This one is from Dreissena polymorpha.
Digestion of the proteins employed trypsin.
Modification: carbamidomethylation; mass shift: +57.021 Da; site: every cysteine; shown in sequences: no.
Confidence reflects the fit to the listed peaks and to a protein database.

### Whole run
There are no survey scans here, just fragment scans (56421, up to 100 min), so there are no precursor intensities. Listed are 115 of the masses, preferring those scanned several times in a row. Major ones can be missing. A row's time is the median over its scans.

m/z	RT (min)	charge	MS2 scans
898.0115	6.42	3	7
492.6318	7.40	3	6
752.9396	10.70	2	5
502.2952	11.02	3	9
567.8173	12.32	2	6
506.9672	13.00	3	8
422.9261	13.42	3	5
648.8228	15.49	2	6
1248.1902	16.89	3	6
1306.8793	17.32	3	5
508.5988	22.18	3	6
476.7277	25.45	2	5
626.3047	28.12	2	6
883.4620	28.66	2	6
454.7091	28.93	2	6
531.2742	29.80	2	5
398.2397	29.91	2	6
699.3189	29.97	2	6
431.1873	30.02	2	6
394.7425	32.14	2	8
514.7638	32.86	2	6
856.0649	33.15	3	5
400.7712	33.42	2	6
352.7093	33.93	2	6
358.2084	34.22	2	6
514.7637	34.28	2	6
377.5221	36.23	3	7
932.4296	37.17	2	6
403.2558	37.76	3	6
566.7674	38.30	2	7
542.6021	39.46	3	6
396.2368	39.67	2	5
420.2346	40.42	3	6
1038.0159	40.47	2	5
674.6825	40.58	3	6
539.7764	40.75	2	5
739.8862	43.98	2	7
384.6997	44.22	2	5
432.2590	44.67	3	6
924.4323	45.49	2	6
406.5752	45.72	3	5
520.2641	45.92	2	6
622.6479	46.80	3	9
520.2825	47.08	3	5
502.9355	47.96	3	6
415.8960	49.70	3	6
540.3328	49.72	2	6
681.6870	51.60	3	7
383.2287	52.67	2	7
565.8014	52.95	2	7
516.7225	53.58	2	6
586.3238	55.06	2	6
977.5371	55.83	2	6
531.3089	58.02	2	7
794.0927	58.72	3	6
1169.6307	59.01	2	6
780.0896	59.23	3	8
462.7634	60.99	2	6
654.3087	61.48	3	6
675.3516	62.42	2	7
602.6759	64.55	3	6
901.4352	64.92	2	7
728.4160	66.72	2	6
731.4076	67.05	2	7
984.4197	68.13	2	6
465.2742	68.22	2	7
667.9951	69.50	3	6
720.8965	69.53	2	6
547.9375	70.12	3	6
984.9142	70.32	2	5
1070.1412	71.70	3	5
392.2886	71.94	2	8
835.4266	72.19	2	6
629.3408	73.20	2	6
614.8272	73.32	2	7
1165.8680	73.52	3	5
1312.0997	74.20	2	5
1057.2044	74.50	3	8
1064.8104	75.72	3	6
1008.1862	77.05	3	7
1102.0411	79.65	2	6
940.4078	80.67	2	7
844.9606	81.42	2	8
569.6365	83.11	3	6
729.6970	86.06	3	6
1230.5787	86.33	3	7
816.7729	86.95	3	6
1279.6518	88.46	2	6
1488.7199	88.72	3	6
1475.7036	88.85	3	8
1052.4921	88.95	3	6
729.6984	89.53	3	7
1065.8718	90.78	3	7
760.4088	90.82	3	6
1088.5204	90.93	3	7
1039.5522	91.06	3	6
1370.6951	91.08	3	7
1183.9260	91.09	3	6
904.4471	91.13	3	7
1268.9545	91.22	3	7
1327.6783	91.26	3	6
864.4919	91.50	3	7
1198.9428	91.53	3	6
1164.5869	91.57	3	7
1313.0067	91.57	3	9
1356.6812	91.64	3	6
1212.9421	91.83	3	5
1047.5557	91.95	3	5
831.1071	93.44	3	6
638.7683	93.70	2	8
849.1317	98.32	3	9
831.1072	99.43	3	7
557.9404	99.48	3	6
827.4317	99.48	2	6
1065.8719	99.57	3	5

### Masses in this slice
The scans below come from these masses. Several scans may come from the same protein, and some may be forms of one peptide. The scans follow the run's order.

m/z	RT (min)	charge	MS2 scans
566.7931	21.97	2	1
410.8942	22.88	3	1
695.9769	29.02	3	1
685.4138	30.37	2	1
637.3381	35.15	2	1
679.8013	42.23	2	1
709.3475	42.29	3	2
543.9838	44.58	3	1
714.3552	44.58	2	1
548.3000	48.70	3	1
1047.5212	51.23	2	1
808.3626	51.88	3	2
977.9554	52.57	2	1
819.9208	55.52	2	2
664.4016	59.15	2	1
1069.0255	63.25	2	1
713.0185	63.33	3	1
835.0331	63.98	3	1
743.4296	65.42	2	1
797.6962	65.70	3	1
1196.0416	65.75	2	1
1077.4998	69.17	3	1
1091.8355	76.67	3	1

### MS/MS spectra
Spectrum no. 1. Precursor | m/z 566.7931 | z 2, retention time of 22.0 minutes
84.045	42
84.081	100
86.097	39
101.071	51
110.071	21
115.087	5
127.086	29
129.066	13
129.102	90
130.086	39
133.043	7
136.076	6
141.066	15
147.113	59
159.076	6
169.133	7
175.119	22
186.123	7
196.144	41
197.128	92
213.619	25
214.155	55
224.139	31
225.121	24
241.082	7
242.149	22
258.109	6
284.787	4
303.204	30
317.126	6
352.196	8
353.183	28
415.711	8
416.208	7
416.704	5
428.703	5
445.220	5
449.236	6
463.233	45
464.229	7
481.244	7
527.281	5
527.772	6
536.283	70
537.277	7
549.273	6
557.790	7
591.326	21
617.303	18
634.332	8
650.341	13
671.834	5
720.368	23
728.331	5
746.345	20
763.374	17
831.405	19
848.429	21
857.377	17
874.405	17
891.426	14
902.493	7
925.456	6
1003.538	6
Proposed peptides: {"QLQEK[Carbamyl]CGVK": 0.90}
Protein: K Homology domain-containing protein (DPMN_150610, A0A9D4FE32)
Ions assigned:
- y1, 147.113
- y3, 303.204
- y4, 463.233
- y5, 634.332
- y6, 763.374
- y7, 891.426
- b2, 242.149
- y1-H2O, 129.102
- y1-NH3, 130.086
- y4-H2O, 445.220
- y5-NH3, 617.303
- y6-NH3, 746.345
- y7-NH3, 874.405
- b2-H2O, 224.139
- b2-NH3, 225.121
- b3-H2O, 352.196
- b3-NH3, 353.183
- b4-H2O, 481.244
- a1, 101.071
- a2, 214.155
- precursor-H2O^2, 557.790
- internal CGV, 317.126
- imm E-H2O, 84.045
- imm K-NH3, 84.081
- imm L/I, 86.097
- imm C(cam), 133.043

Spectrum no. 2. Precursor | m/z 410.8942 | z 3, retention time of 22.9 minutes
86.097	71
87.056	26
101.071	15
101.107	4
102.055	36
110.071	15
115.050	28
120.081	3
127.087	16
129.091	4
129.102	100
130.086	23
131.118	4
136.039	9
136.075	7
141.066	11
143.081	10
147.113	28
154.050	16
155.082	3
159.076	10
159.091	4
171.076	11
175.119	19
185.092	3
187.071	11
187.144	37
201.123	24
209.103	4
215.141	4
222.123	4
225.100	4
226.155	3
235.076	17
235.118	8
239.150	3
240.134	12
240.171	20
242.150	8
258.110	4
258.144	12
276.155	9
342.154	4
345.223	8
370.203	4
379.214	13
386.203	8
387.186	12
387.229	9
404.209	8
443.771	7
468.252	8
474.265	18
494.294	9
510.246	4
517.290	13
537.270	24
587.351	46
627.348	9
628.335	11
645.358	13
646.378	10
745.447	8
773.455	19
Proposed peptides: {"GGETIKQLQEK": 0.99}
Protein: K Homology domain-containing protein (DPMN_150610, A0A9D4FE32)
Ions assigned:
- y1, 147.113
- y2, 276.155
- y3, 404.209
- y5, 645.358
- y6, 773.455
- y6^2, 387.229
- y7^2, 443.771
- y8^2, 494.294
- b2, 115.050
- y1-H2O, 129.102
- y1-NH3, 130.086
- y2-H2O, 258.144
- y3-H2O, 386.203
- y3-NH3, 387.186
- y5-H2O, 627.348
- y5-NH3, 628.335
- a2, 87.056
- imm L/I, 86.097
- imm Q, 101.071
- imm K, 101.107
- imm E, 102.055

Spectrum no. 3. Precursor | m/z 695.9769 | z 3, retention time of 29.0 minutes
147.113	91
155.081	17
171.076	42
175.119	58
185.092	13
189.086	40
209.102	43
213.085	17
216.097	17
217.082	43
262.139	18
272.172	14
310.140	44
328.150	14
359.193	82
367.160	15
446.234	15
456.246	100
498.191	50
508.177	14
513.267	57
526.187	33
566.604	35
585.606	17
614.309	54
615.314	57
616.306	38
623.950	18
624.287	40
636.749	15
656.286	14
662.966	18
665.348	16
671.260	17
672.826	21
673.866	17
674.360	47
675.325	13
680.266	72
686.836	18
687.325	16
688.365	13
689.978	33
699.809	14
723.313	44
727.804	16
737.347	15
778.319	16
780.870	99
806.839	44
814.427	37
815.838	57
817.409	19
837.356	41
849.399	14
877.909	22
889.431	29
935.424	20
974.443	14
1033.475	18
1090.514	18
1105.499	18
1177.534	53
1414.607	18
Proposed peptides: {"TDDGHSEDRVCSITGPPDK": 0.99}
Protein: K Homology domain-containing protein (DPMN_150610, A0A9D4FE32)
Ions assigned:
- y1, 147.113
- y2, 262.139
- y3, 359.193
- y4, 456.246
- y5, 513.267
- y6, 614.309
- y8, 814.427
- y11^2, 615.314
- y12^2, 672.826
- y13^2, 737.347
- y14^2, 780.870
- y15^2, 849.399
- y16^2, 877.909
- y16^3, 585.606
- y17^2, 935.424
- y17^3, 623.950
- b2, 217.082
- b5, 526.187
- b11^2, 636.749
- b12^2, 680.266
- b15^2, 815.838
- b5-H2O, 508.177
- b9-H2O^2, 498.191
- b12-H2O^2, 671.260
- b13-H2O^2, 727.804
- b14-H2O^2, 778.319
- b15-H2O^2, 806.839
- a2, 189.086
- precursor-H2O^3, 689.978
- internal GP, 155.081
- internal PD-CO, 185.092
- internal PD, 213.085
- internal PPD, 310.140
- internal GPPD, 367.160
- y17^3 13C, 624.287

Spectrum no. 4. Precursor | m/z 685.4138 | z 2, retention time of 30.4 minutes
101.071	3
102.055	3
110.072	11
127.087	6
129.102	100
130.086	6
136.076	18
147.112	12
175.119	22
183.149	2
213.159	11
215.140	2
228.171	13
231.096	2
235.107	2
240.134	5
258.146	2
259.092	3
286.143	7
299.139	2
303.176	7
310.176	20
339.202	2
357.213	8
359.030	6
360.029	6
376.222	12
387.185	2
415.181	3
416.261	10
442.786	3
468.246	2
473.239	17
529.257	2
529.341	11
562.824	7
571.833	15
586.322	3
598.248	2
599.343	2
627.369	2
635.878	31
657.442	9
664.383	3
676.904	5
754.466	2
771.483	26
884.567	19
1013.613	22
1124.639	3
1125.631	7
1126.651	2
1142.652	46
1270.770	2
Proposed peptides: {"VKEEINKIIQR": 0.99}
Protein: K Homology domain-containing protein (DPMN_150610, A0A9D4FE32)
Ions assigned:
- y1, 175.119
- y2, 303.176
- y3, 416.261
- y4, 529.341
- y5, 657.442
- y6, 771.483
- y7, 884.567
- y7^2, 442.786
- y8, 1013.613
- y9, 1142.652
- y9^2, 571.833
- y10^2, 635.878
- b2, 228.171
- b3, 357.213
- b5, 599.343
- y6-NH3, 754.466
- y9-H2O, 1124.639
- y9-NH3, 1125.631
- y9-H2O^2, 562.824
- y10-NH3^2, 627.369
- b3-H2O, 339.202
- b4-H2O, 468.246
- precursor-NH3^2, 676.904
- internal EE-CO, 231.096
- internal KE-H2O, 240.134
- internal KE, 258.146
- internal EE, 259.092
- internal KEE, 387.185
- imm Q, 101.071
- imm E, 102.055

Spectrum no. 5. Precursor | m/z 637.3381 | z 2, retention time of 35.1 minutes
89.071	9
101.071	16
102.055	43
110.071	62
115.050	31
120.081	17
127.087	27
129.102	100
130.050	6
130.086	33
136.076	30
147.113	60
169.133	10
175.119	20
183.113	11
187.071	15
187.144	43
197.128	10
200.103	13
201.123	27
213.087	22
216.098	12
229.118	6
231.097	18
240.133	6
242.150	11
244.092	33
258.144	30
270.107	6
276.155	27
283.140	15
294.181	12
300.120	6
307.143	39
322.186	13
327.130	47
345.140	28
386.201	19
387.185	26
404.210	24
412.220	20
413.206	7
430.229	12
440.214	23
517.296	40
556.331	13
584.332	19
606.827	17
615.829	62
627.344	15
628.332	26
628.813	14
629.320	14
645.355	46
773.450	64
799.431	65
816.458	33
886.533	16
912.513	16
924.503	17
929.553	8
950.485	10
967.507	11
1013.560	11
Relative to scan 2, the neutral mass is about 43.00 Da heavier. The peaks in common include scan 2's b2, y1, y2, y3 and y5. Moved by the same mass: scan 2's y6 to 816.458.
Proposed peptides: {"GGETIK[Carbamyl]QLQEK": 0.90}
Protein: K Homology domain-containing protein (DPMN_150610, A0A9D4FE32)
Ions assigned:
- y1, 147.113
- y2, 276.155
- y3, 404.210
- y4, 517.296
- y5, 645.355
- y6, 816.458
- y7, 929.553
- b2, 115.050
- b3, 244.092
- b4, 345.140
- b6, 629.320
- y1-H2O, 129.102
- y1-NH3, 130.086
- y2-H2O, 258.144
- y3-H2O, 386.201
- y3-NH3, 387.185
- y5-H2O, 627.344
- y6-NH3, 799.431
- y7-NH3, 912.513
- y8-NH3, 1013.560
- b4-H2O, 327.130
- b5-H2O, 440.214
- a3, 216.098
- precursor-H2O^2, 628.332
- internal GE, 187.071
- internal ET-H2O, 213.087
- internal ET, 231.097
- internal QL, 242.150
- imm Q, 101.071
- imm E, 102.055

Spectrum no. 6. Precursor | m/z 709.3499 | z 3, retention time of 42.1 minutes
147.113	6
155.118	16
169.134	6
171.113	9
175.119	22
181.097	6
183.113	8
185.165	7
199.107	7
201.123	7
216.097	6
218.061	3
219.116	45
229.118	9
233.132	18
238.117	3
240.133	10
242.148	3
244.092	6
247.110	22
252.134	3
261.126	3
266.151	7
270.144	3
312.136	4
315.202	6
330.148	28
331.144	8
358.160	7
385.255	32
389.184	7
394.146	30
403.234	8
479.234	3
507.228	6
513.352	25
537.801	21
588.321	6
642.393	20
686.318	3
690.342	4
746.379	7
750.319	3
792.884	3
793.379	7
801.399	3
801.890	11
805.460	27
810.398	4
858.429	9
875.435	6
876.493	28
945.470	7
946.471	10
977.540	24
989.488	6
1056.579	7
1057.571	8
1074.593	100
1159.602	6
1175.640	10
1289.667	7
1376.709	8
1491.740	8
Proposed peptides: {"M[Oxidation]VM[Oxidation]IQDSNTPTAYEKPLR": 0.99}
Protein: K Homology domain-containing protein (DPMN_150610, A0A9D4FE32)
Ions assigned:
- y1, 175.119
- y3, 385.255
- y4, 513.352
- y5, 642.393
- y6, 805.460
- y6^2, 403.234
- y7, 876.493
- y8, 977.540
- y9, 1074.593
- y9^2, 537.801
- y10, 1175.640
- y10^2, 588.321
- y11, 1289.667
- y12, 1376.709
- y13, 1491.740
- y13^2, 746.379
- y14^2, 810.398
- b2, 247.110
- b3, 394.146
- b4, 507.228
- b6, 750.319
- y9-H2O, 1056.579
- y9-NH3, 1057.571
- y14-H2O^2, 801.399
- y14-NH3^2, 801.890
- y15-NH3^2, 858.429
- b2-CH4SO, 183.113
- b3-CH4SO, 330.148
- b6-CH4SO, 686.318
- a2, 219.116
- a4, 479.234
- internal TP-CO, 171.113
- internal TP-H2O, 181.097
- internal TP, 199.107
- internal NT, 216.097
- internal M[Oxidation]I-CO, 233.132
- internal IQ, 242.148
- internal QD, 244.092
- internal PTA-H2O, 252.134
- internal M[Oxidation]I, 261.126
- internal PTA, 270.144
- internal M[Oxidation]IQ, 389.184
- internal PTAYEK, 690.342

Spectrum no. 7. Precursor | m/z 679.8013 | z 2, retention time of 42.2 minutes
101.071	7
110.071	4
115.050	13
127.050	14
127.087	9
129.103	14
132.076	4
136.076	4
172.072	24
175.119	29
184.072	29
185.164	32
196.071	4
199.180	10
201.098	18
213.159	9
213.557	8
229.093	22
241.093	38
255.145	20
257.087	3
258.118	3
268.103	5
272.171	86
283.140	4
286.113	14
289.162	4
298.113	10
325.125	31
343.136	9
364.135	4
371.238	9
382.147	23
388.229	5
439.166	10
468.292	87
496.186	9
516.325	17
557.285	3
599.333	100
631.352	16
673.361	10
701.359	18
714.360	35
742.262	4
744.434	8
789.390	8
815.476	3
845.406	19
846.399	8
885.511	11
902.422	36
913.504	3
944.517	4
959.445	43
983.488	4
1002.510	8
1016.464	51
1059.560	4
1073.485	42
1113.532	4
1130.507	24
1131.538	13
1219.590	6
Proposed peptides: {"GGGGGGGGGMDMPVPR": 0.99}
Protein: K Homology domain-containing protein (DPMN_150610, A0A9D4FE32)
Ions assigned:
- y1, 175.119
- y2, 272.171
- y3, 371.238
- y4, 468.292
- y5, 599.333
- y6, 714.360
- y7, 845.406
- y8, 902.422
- y9, 959.445
- y10, 1016.464
- y11, 1073.485
- y12, 1130.507
- b2, 115.050
- b3, 172.072
- b4, 229.093
- b5, 286.113
- b6, 343.136
- y2-NH3, 255.145
- b5-H2O, 268.103
- b6-H2O, 325.125
- b7-H2O, 382.147
- b8-H2O, 439.166
- b9-H2O, 496.186
- b11-H2O, 742.262
- a4, 201.098
- a5, 258.118

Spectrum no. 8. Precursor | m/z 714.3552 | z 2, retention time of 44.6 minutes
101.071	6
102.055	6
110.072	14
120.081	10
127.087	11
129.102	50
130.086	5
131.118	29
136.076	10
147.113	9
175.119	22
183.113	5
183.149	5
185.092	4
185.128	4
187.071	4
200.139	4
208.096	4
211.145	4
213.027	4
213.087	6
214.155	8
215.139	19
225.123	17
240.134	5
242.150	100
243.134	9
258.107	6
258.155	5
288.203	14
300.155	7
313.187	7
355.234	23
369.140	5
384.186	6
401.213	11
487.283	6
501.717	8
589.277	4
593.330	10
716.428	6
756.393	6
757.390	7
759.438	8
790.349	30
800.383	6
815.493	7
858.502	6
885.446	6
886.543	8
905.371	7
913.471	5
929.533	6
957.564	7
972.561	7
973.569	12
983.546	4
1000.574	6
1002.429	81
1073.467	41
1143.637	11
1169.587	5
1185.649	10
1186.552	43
Proposed peptides: {"IQIAPDSNGMPER": 0.90}
Protein: K Homology domain-containing protein (DPMN_150610, A0A9D4FE32)
Ions assigned:
- y1, 175.119
- y3, 401.213
- y5, 589.277
- y7, 790.349
- y8, 905.371
- y9, 1002.429
- y9^2, 501.717
- y10, 1073.467
- y11, 1186.552
- b2, 242.150
- b3, 355.234
- y3-NH3, 384.186
- b2-NH3, 225.123
- a2, 214.155
- internal PD-CO, 185.092
- internal IA, 185.128
- internal PD, 213.087
- internal QIA, 313.187
- imm Q, 101.071
- imm E, 102.055

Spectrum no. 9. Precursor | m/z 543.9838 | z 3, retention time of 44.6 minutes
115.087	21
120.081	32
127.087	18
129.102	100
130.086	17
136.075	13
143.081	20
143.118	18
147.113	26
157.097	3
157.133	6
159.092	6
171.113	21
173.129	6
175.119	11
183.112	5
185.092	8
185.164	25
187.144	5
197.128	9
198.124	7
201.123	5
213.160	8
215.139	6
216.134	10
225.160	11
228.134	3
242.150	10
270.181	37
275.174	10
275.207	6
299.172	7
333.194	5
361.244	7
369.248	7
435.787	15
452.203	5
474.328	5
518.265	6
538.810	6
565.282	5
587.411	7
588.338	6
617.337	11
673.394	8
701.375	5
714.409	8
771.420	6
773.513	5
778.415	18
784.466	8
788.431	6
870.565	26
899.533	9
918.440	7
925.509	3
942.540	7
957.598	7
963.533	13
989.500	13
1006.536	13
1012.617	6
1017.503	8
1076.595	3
Proposed peptides: no peptide assigned

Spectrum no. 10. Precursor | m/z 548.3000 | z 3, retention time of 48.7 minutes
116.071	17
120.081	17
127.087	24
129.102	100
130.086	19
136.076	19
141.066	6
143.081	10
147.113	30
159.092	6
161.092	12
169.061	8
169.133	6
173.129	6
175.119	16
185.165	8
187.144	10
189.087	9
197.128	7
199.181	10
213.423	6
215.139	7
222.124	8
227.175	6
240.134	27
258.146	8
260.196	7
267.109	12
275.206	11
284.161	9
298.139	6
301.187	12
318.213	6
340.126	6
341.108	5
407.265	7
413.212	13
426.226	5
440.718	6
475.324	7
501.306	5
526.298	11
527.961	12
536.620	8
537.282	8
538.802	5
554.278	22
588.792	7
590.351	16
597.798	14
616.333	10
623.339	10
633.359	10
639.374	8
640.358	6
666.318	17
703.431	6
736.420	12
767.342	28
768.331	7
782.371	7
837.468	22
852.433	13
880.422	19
Proposed peptides: no confident match

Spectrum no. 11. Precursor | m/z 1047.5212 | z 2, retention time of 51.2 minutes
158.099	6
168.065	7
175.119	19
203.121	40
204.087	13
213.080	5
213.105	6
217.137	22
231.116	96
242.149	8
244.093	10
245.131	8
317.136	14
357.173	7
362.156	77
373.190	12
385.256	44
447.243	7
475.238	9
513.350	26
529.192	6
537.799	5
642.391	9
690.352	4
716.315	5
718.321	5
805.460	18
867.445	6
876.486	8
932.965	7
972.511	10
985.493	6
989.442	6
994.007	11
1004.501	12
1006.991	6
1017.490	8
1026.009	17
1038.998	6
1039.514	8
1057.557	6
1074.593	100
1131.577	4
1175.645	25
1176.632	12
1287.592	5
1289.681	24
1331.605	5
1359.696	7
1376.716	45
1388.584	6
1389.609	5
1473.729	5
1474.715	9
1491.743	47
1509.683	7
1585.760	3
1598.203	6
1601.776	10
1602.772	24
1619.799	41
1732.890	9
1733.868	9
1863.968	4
Compared with scan 6, this peptide measures about 32.00 Da lighter. Shared peaks include scan 6's y6, y7, y9, y9^2, y10, y11, y12 and y13. Moved by the same mass: scan 6's b3 to 362.156, b4 to 475.238, b6 to 718.321.
Proposed peptides: {"MVMIQDSNTPTAYEKPLR": 0.99}
Protein: K Homology domain-containing protein (DPMN_150610, A0A9D4FE32)
Ions assigned:
- y1, 175.119
- y3, 385.256
- y4, 513.350
- y5, 642.391
- y6, 805.460
- y7, 876.486
- y9, 1074.593
- y9^2, 537.799
- y10, 1175.645
- y11, 1289.681
- y12, 1376.716
- y13, 1491.743
- y14, 1619.799
- y15, 1732.890
- b2, 231.116
- b3, 362.156
- b4, 475.238
- b6, 718.321
- y9-NH3, 1057.557
- y12-NH3, 1359.696
- y13-H2O, 1473.729
- y13-NH3, 1474.715
- y14-H2O, 1601.776
- y14-NH3, 1602.772
- b2-H2O, 213.105
- a2, 203.121
- a4, 447.243
- precursor-NH3^2, 1038.998
- internal MI-CO, 217.137
- internal IQ, 242.149
- internal QD, 244.093
- internal MI, 245.131
- internal IQD, 357.173
- internal MIQ, 373.190

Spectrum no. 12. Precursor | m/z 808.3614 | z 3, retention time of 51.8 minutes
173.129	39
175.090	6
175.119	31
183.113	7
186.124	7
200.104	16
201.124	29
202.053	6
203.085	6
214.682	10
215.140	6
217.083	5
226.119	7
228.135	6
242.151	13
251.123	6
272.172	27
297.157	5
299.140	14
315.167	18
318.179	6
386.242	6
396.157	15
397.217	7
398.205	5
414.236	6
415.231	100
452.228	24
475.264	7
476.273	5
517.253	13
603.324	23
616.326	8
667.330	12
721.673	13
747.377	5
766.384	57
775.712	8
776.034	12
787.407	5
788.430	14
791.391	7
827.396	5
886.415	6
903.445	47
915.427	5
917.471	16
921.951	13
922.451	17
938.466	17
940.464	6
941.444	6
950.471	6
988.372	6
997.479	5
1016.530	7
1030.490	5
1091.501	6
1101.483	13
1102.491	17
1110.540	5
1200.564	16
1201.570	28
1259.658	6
Proposed peptides: {"AQGSDHGYGDM[Oxidation]SGNLEIM[Oxidation]IPGNK": 0.90}
Protein: K Homology domain-containing protein (DPMN_150610, A0A9D4FE32)
Ions assigned:
- y3, 318.179
- y4, 415.231
- y7, 788.430
- y8, 917.471
- b2, 200.104
- b10, 988.372
- y4-H2O, 397.217
- y4-NH3, 398.205

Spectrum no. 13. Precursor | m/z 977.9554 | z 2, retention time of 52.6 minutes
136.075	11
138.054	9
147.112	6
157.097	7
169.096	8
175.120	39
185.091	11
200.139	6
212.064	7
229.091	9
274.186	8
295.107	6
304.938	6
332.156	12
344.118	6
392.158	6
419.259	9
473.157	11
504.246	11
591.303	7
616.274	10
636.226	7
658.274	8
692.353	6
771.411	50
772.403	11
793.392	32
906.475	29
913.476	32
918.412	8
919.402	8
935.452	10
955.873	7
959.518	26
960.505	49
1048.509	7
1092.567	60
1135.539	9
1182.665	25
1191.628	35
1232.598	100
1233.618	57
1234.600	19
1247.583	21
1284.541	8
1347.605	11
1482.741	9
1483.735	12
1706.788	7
Proposed peptides: {"SPFM[Oxidation]QDPSGGYPGLNQSR selected as M+1": 0.90}
Protein: K Homology domain-containing protein (DPMN_150610, A0A9D4FE32)
Ions assigned:
- y1, 175.120
- y4, 504.246
- y7, 771.411
- y10, 1048.509
- y11, 1135.539
- y12, 1232.598
- y13, 1347.605
- b2, 185.091
- b3, 332.156
- b6-CH4SO, 658.274
- a2, 157.097
- internal PFM[Oxidation], 392.158
- imm Y, 136.075

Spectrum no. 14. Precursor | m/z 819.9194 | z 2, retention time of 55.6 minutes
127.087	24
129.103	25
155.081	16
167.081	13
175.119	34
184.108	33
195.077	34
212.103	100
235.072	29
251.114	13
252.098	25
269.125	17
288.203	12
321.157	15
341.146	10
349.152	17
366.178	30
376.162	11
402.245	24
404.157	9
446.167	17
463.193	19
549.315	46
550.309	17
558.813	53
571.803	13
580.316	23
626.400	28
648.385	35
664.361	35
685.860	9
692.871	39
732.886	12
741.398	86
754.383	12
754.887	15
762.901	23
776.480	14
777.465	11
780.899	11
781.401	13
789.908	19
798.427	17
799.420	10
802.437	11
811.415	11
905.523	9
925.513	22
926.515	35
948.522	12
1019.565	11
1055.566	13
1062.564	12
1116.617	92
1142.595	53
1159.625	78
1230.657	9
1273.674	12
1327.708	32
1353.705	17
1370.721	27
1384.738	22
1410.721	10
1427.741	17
Proposed peptides: {"NPGPNPNEK[Carbamyl]VFNIR": 0.60, "another sequence or form": 0.40}
Protein: K Homology domain-containing protein (DPMN_150610, A0A9D4FE32), if the peptide is right
Ions assigned:
- y1, 175.119
- y2, 288.203
- y3, 402.245
- y4, 549.315
- y5, 648.385
- y7, 948.522
- y8, 1062.564
- y9, 1159.625
- y9^2, 580.316
- y10, 1273.674
- y11, 1370.721
- y11^2, 685.860
- y12, 1427.741
- y13^2, 762.901
- b2, 212.103
- b3, 269.125
- b4, 366.178
- y9-NH3, 1142.595
- y9-NH3^2, 571.803
- y11-NH3, 1353.705
- y12-NH3, 1410.721
- y13-NH3^2, 754.383
- b2-NH3, 195.077
- b3-H2O, 251.114
- b3-NH3, 252.098
- b4-NH3, 349.152
- b5-NH3, 463.193
- a2, 184.108
- precursor-NH3^2, 811.415
- internal PG-CO, 127.087
- internal PG, 155.081
- internal PNE, 341.146
- y13-NH3^2 13C, 754.887

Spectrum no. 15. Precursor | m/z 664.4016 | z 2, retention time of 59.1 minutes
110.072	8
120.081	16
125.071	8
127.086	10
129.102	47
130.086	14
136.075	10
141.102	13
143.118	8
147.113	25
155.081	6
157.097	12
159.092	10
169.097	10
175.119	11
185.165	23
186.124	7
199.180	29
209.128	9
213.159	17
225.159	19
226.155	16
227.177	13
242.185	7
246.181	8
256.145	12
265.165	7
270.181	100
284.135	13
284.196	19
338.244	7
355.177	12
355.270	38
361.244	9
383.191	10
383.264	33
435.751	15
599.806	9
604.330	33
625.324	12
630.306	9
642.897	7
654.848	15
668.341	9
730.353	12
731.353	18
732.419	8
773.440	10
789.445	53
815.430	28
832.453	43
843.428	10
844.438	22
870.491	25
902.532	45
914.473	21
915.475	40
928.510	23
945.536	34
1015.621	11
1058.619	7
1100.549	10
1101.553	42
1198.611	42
Proposed peptides: {"VGLIIGK[Carbamyl]GGETIK": 0.90}
Protein: K Homology domain-containing protein (DPMN_150610, A0A9D4FE32)
Ions assigned:
- y1, 147.113
- y3, 361.244
- y6, 604.330
- y8, 832.453
- y9, 945.536
- y10, 1058.619
- b2, 157.097
- b3, 270.181
- b4, 383.264
- y1-NH3, 130.086
- y8-NH3, 815.430
- y9-NH3, 928.510
- a2, 129.102
- a3, 242.185
- a4, 355.270
- internal GLI, 284.196

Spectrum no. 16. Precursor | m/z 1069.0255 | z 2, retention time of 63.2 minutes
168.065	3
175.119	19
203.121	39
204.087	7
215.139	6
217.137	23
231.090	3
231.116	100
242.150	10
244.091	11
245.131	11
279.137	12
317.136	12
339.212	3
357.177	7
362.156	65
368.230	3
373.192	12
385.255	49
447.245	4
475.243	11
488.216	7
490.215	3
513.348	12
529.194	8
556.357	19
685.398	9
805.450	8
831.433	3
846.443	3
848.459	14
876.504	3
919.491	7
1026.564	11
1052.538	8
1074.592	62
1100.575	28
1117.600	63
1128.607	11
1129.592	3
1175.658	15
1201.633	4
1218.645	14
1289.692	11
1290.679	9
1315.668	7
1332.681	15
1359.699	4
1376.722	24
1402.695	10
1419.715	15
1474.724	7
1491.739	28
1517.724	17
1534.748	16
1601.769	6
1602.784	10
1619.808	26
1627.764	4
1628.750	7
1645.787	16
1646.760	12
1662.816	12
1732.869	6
Compared with scan 11, the neutral mass is about 43.01 Da heavier. Recurring here: that scan's b2, b3, b4, y1 and y3. Shifted by that mass: scan 11's y4 to 556.357, y5 to 685.398, y6 to 848.459, y7 to 919.491, y9 to 1117.600.
Proposed peptides: {"MVMIQDSNTPTAYEK[Carbamyl]PLR": 0.90}
Protein: K Homology domain-containing protein (DPMN_150610, A0A9D4FE32)
Ions assigned:
- y1, 175.119
- y3, 385.255
- y4, 556.357
- y5, 685.398
- y6, 848.459
- y7, 919.491
- y9, 1117.600
- y10, 1218.645
- y11, 1332.681
- y12, 1419.715
- y13, 1534.748
- y14, 1662.816
- b2, 231.116
- b3, 362.156
- b4, 475.243
- y3-NH3, 368.230
- y6-NH3, 831.433
- y9-NH3, 1100.575
- y11-NH3, 1315.668
- y12-NH3, 1402.695
- y13-NH3, 1517.724
- y14-NH3, 1645.787
- a2, 203.121
- a4, 447.245
- internal MI-CO, 217.137
- internal IQ, 242.150
- internal QD, 244.091
- internal MI, 245.131
- internal IQD, 357.177
- internal MIQ, 373.192
- internal MIQD, 488.216

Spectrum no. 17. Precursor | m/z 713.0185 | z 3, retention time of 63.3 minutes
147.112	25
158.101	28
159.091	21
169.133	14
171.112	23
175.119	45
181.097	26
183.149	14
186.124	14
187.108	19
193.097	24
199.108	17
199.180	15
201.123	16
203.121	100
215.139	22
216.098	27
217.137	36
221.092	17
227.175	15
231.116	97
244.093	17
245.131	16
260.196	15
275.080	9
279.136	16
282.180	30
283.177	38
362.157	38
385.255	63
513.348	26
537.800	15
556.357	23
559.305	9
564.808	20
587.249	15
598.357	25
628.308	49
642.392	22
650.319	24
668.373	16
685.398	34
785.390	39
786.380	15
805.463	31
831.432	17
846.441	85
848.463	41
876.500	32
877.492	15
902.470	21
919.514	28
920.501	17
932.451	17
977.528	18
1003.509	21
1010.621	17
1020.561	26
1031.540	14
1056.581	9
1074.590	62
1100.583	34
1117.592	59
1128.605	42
The same neutral mass and time as scan 16, whose b2, b3, y3, y4, y5, y6 and y9 recur. So it is probably the same peptide, though this scan can't settle it alone.
Proposed peptides: no peptide assigned

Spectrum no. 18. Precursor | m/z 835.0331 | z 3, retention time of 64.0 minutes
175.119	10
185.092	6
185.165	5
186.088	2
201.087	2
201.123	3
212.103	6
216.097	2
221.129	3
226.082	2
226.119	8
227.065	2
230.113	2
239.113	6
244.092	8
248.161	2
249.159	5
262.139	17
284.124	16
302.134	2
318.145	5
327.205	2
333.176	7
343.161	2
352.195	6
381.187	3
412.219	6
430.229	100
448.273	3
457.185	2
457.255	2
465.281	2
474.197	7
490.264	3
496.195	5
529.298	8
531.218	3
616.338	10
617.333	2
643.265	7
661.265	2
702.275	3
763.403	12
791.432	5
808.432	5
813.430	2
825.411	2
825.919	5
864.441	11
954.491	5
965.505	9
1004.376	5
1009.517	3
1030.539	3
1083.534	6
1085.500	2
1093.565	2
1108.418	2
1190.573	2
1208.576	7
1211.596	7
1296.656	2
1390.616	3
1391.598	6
Proposed peptides: {"GMGGPGGFDGGNYQDQTTFSVPADK": 0.99}
Protein: K Homology domain-containing protein (DPMN_150610, A0A9D4FE32)
Ions assigned:
- y2, 262.139
- y3, 333.176
- y4, 430.229
- y5, 529.298
- y6, 616.338
- y7, 763.403
- y8, 864.441
- y9, 965.505
- y10, 1093.565
- y11, 1208.576
- b6, 457.185
- b8, 661.265
- b12, 1004.376
- y4-H2O, 412.219
- y11-H2O, 1190.573
- b7-H2O, 496.195
- b8-H2O, 643.265
- internal GGP, 212.103
- internal QD-CO, 216.097
- internal QT, 230.113
- internal QD, 244.092
- internal PAD, 284.124
- internal PGGFD, 474.197
- internal PGGFDG, 531.218

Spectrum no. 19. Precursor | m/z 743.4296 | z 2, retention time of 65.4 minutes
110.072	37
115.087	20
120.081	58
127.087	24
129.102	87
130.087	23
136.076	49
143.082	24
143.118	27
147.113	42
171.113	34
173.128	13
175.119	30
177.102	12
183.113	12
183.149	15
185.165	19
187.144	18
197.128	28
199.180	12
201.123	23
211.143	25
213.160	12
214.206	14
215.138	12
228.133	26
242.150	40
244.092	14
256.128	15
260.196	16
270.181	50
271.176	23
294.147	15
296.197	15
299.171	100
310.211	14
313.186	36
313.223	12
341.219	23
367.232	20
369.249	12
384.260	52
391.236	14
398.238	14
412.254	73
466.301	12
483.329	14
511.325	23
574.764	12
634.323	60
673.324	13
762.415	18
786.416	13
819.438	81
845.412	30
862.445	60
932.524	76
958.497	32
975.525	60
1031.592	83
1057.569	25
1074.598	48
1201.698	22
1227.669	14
Proposed peptides: {"AAVGIVIGK[Carbamyl]GGEMIK": 0.90}
Protein: K Homology domain-containing protein (DPMN_150610, A0A9D4FE32)
Ions assigned:
- y1, 147.113
- y2, 260.196
- y3, 391.236
- y6, 634.323
- y8, 862.445
- y9, 975.525
- y10, 1074.598
- b2, 143.082
- b3, 242.150
- b4, 299.171
- b5, 412.254
- b6, 511.325
- y1-H2O, 129.102
- y1-NH3, 130.087
- y8-NH3, 845.412
- y9-NH3, 958.497
- y10-NH3, 1057.569
- y12-NH3, 1227.669
- a2, 115.087
- a4, 271.176
- a5, 384.260
- a6, 483.329
- internal AVG, 228.133
- internal GGE, 244.092
- internal VGI, 270.181
- internal AVGI, 341.219
- internal VGIV, 369.249

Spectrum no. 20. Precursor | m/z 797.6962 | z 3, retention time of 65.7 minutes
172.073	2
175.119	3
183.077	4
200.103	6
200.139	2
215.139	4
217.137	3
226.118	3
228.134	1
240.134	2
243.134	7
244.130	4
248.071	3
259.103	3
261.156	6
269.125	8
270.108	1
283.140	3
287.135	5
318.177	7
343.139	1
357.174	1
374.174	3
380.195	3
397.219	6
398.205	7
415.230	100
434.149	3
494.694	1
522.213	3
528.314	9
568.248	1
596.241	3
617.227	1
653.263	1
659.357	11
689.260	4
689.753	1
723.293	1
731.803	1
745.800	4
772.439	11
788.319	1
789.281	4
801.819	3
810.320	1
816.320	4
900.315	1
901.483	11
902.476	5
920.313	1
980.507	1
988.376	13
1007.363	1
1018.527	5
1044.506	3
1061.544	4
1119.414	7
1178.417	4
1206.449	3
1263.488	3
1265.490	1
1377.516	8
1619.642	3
Relative to scan 12, this peptide measures about 32.00 Da lighter. The peaks in common include that scan's b2, b10, y3 and y4.
Proposed peptides: {"AQGSDHGYGDMSGNLEIMIPGNK": 0.95}
Protein: K Homology domain-containing protein (DPMN_150610, A0A9D4FE32)
Ions assigned:
- y2, 261.156
- y3, 318.177
- y4, 415.230
- y5, 528.314
- y6, 659.357
- y7, 772.439
- y8, 901.483
- b2, 200.103
- b6, 596.241
- b7, 653.263
- b8, 816.320
- b10, 988.376
- b10^2, 494.694
- b11, 1119.414
- b12, 1206.449
- b14, 1377.516
- b14^2, 689.260
- b15^2, 745.800
- b16, 1619.642
- b16^2, 810.320
- y2-NH3, 244.130
- y4-H2O, 397.219
- y4-NH3, 398.205
- b2-NH3, 183.077
- b16-NH3^2, 801.819
- a6, 568.248
- internal GN, 172.073
- internal NL-CO, 200.139
- internal LE-CO, 215.139
- internal NL, 228.134
- internal LE, 243.134
- internal SGN, 259.103
- internal PGN, 269.125
- internal NLE, 357.174
- internal EIM, 374.174

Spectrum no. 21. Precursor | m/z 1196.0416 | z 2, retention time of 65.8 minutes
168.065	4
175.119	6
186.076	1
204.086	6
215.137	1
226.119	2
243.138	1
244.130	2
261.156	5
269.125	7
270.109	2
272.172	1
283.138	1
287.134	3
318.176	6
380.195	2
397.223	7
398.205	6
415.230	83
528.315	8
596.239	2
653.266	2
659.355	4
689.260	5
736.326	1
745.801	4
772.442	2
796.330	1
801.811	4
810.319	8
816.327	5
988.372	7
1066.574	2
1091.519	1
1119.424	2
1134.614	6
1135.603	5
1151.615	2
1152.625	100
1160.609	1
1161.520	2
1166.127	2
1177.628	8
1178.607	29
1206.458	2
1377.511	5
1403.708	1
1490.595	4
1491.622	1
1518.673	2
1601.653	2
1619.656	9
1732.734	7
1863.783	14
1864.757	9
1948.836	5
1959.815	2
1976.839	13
The same neutral mass as scan 20, at another charge and at about the same time. Shared peaks include that scan's b16, b16^2, y2, y3, y4, y5, y6 and y7.
Proposed peptides: {"AQGSDHGYGDMSGNLEIMIPGNK": 0.95}
Protein: K Homology domain-containing protein (DPMN_150610, A0A9D4FE32)
Ions assigned:
- y2, 261.156
- y3, 318.176
- y4, 415.230
- y5, 528.315
- y6, 659.355
- y7, 772.442
- y13, 1403.708
- b6, 596.239
- b7, 653.266
- b8, 816.327
- b10, 988.372
- b11, 1119.424
- b12, 1206.458
- b14, 1377.511
- b14^2, 689.260
- b15, 1490.595
- b15^2, 745.801
- b16, 1619.656
- b16^2, 810.319
- b17, 1732.734
- b18, 1863.783
- b19, 1976.839
- y2-NH3, 244.130
- y4-H2O, 397.223
- y4-NH3, 398.205
- b16-H2O, 1601.653
- b16-NH3^2, 801.811
- b19-NH3, 1959.815
- internal PGN, 269.125

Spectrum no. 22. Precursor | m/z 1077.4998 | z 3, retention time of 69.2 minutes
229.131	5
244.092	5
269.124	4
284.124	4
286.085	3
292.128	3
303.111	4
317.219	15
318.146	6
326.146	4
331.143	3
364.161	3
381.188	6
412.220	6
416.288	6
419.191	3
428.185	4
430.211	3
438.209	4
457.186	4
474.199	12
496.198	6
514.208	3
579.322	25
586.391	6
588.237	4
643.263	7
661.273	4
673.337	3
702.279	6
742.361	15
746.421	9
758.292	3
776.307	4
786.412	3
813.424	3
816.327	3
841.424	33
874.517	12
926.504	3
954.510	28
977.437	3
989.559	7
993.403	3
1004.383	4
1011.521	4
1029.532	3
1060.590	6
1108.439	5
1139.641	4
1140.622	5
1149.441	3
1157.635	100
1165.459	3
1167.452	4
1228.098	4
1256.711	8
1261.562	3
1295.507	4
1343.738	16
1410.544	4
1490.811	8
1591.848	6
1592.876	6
Relative to scan 18, the neutral mass is about 727.40 Da heavier. Recurring here: scan 18's b6, b8 and b12. Shifted by that mass: scan 18's y2 to 989.559 (y9 here), y3 to 1060.590 (y10 here), y4 to 1157.635 (y11 here), y5 to 1256.711 (y12 here), y6 to 1343.738 (y13 here).
Proposed peptides: {"GMGGPGGFDGGNYQDQTTFSVPADKCGLVIGK": 0.99}
Protein: K Homology domain-containing protein (DPMN_150610, A0A9D4FE32)
Ions assigned:
- y3, 317.219
- y4, 416.288
- y6, 586.391
- y7, 746.421
- y8, 874.517
- y9, 989.559
- y10, 1060.590
- y11, 1157.635
- y11^2, 579.322
- y12, 1256.711
- y13, 1343.738
- y14, 1490.811
- y15, 1591.848
- y23^2, 1228.098
- b4, 303.111
- b6, 457.186
- b7, 514.208
- b8, 661.273
- b9, 776.307
- b12, 1004.383
- b13, 1167.452
- b14, 1295.507
- b15, 1410.544
- y11-H2O, 1139.641
- y11-NH3, 1140.622
- b7-H2O, 496.198
- b8-H2O, 643.263
- b9-H2O, 758.292
- b13-H2O, 1149.441
- internal QD, 244.092
- internal GGPG, 269.124
- internal PAD, 284.124
- internal YQ, 292.128
- internal CGL, 331.143
- internal PADK, 412.220
- internal CGLV, 430.211
- internal PGGFD, 474.199

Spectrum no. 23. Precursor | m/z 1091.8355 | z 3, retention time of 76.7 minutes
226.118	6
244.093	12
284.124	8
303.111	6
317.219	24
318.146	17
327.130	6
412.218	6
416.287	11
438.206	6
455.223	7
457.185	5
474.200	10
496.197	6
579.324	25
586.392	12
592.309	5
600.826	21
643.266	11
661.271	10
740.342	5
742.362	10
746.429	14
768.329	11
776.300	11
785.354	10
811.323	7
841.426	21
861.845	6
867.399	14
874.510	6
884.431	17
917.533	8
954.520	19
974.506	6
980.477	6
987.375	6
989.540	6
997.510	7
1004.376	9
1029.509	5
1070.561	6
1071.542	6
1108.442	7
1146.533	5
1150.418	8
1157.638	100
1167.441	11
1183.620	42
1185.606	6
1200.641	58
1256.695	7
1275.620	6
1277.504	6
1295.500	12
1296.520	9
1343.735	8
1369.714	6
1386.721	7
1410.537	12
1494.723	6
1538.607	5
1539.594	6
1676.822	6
Proposed peptides: unidentified

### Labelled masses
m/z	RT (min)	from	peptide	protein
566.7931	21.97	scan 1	QLQEK[Carbamyl]CGVK	K Homology domain-containing protein (A0A9D4FE32)
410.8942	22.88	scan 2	GGETIKQLQEK	K Homology domain-containing protein (A0A9D4FE32)
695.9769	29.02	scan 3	TDDGHSEDRVCSITGPPDK	K Homology domain-containing protein (A0A9D4FE32)
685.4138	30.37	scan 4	VKEEINKIIQR	K Homology domain-containing protein (A0A9D4FE32)
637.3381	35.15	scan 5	GGETIK[Carbamyl]QLQEK	K Homology domain-containing protein (A0A9D4FE32)
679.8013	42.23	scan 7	GGGGGGGGGMDMPVPR	K Homology domain-containing protein (A0A9D4FE32)
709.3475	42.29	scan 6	M[Oxidation]VM[Oxidation]IQDSNTPTAYEKPLR	K Homology domain-containing protein (A0A9D4FE32)
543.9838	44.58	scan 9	unknown	-
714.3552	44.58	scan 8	IQIAPDSNGMPER	K Homology domain-containing protein (A0A9D4FE32)
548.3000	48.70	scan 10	unknown	-
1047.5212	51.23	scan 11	MVMIQDSNTPTAYEKPLR	K Homology domain-containing protein (A0A9D4FE32)
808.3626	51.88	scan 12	AQGSDHGYGDM[Oxidation]SGNLEIM[Oxidation]IPGNK	K Homology domain-containing protein (A0A9D4FE32)
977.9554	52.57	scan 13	SPFM[Oxidation]QDPSGGYPGLNQSR selected as M+1	K Homology domain-containing protein (A0A9D4FE32)
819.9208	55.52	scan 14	NPGPNPNEK[Carbamyl]VFNIR (uncertain)	K Homology domain-containing protein (A0A9D4FE32), if the peptide is right
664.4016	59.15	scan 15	VGLIIGK[Carbamyl]GGETIK	K Homology domain-containing protein (A0A9D4FE32)
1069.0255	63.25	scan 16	MVMIQDSNTPTAYEK[Carbamyl]PLR	K Homology domain-containing protein (A0A9D4FE32)
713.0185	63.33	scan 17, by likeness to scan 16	MVMIQDSNTPTAYEK[Carbamyl]PLR	K Homology domain-containing protein (A0A9D4FE32)
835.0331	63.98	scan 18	GMGGPGGFDGGNYQDQTTFSVPADK	K Homology domain-containing protein (A0A9D4FE32)
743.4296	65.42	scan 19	AAVGIVIGK[Carbamyl]GGEMIK	K Homology domain-containing protein (A0A9D4FE32)
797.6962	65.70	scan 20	AQGSDHGYGDMSGNLEIMIPGNK	K Homology domain-containing protein (A0A9D4FE32)
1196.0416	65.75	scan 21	AQGSDHGYGDMSGNLEIMIPGNK	K Homology domain-containing protein (A0A9D4FE32)
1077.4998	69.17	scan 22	GMGGPGGFDGGNYQDQTTFSVPADKCGLVIGK	K Homology domain-containing protein (A0A9D4FE32)
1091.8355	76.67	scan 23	unknown	-

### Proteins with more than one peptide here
- Scans 1, 2, 3, 4, 5, 6, 7, 8, 11, 12, 13, 15, 16, 18, 19, 20, 21 and 22: 13 peptides of K Homology domain-containing protein (DPMN_150610, A0A9D4FE32). These scans cover residues 54-71, 146-158, 172-245, 286-316, 330-348 and 400-431 of its 669 residues. Scan 14 may belong here too.